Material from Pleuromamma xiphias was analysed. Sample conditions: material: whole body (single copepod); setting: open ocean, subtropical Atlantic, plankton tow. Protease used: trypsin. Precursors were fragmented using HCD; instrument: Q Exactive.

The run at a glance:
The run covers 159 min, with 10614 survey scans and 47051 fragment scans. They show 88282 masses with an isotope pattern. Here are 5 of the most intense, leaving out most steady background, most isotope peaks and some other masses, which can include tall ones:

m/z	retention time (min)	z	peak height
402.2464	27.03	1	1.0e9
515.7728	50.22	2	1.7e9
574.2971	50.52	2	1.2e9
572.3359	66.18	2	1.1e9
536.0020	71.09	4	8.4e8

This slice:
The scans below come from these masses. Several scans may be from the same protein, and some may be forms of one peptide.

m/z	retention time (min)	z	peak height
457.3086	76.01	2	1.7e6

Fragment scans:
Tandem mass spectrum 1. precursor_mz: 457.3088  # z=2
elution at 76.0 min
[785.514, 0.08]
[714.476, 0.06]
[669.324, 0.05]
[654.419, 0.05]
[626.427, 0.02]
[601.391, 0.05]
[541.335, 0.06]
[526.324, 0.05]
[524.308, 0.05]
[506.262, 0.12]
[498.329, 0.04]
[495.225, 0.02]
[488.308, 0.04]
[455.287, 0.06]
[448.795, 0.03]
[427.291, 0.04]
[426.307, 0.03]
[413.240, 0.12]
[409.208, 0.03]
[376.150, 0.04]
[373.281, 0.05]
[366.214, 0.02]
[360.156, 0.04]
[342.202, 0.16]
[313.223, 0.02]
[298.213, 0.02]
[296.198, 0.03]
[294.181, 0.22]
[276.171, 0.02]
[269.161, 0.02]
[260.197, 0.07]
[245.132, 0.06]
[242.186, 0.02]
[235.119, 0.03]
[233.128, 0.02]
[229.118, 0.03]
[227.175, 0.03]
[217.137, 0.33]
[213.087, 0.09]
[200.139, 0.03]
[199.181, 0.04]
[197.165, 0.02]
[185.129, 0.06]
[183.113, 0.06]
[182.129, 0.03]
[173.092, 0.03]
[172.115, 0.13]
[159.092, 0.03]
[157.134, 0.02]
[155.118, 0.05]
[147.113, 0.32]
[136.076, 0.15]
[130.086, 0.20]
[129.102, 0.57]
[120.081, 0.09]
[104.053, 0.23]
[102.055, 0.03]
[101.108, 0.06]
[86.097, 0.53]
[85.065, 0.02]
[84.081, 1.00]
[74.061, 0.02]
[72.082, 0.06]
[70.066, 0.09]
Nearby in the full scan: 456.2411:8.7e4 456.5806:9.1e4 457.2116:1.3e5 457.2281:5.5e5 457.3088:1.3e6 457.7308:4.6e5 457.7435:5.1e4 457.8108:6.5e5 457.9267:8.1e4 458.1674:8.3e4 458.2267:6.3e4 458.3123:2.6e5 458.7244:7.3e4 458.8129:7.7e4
Potential peptides: {"DIALLKLK": "95%"}
From: Prothrombin (F2, P00735, Bos taurus), a common contaminant
Identified fragments: y1+ 147.113; y2+ 260.197; b2+ 229.118; b4+ 413.240; b5+ 526.324; b6+ 654.419; y1-H2O+ 129.102; y1-NH3+ 130.086; y2-H2O+ 242.186; a5+ 498.329; a6+ 626.427; precursor-NH3++ 448.795; internal-IAL 298.213; internal-ALLK 426.307; immonium K-NH3 84.081; immonium L/I 86.097; immonium K 101.108

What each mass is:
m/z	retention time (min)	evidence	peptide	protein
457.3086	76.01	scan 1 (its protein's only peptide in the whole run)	DIALLKLK	F2 of Bos taurus, a contaminant (rests on one peptide)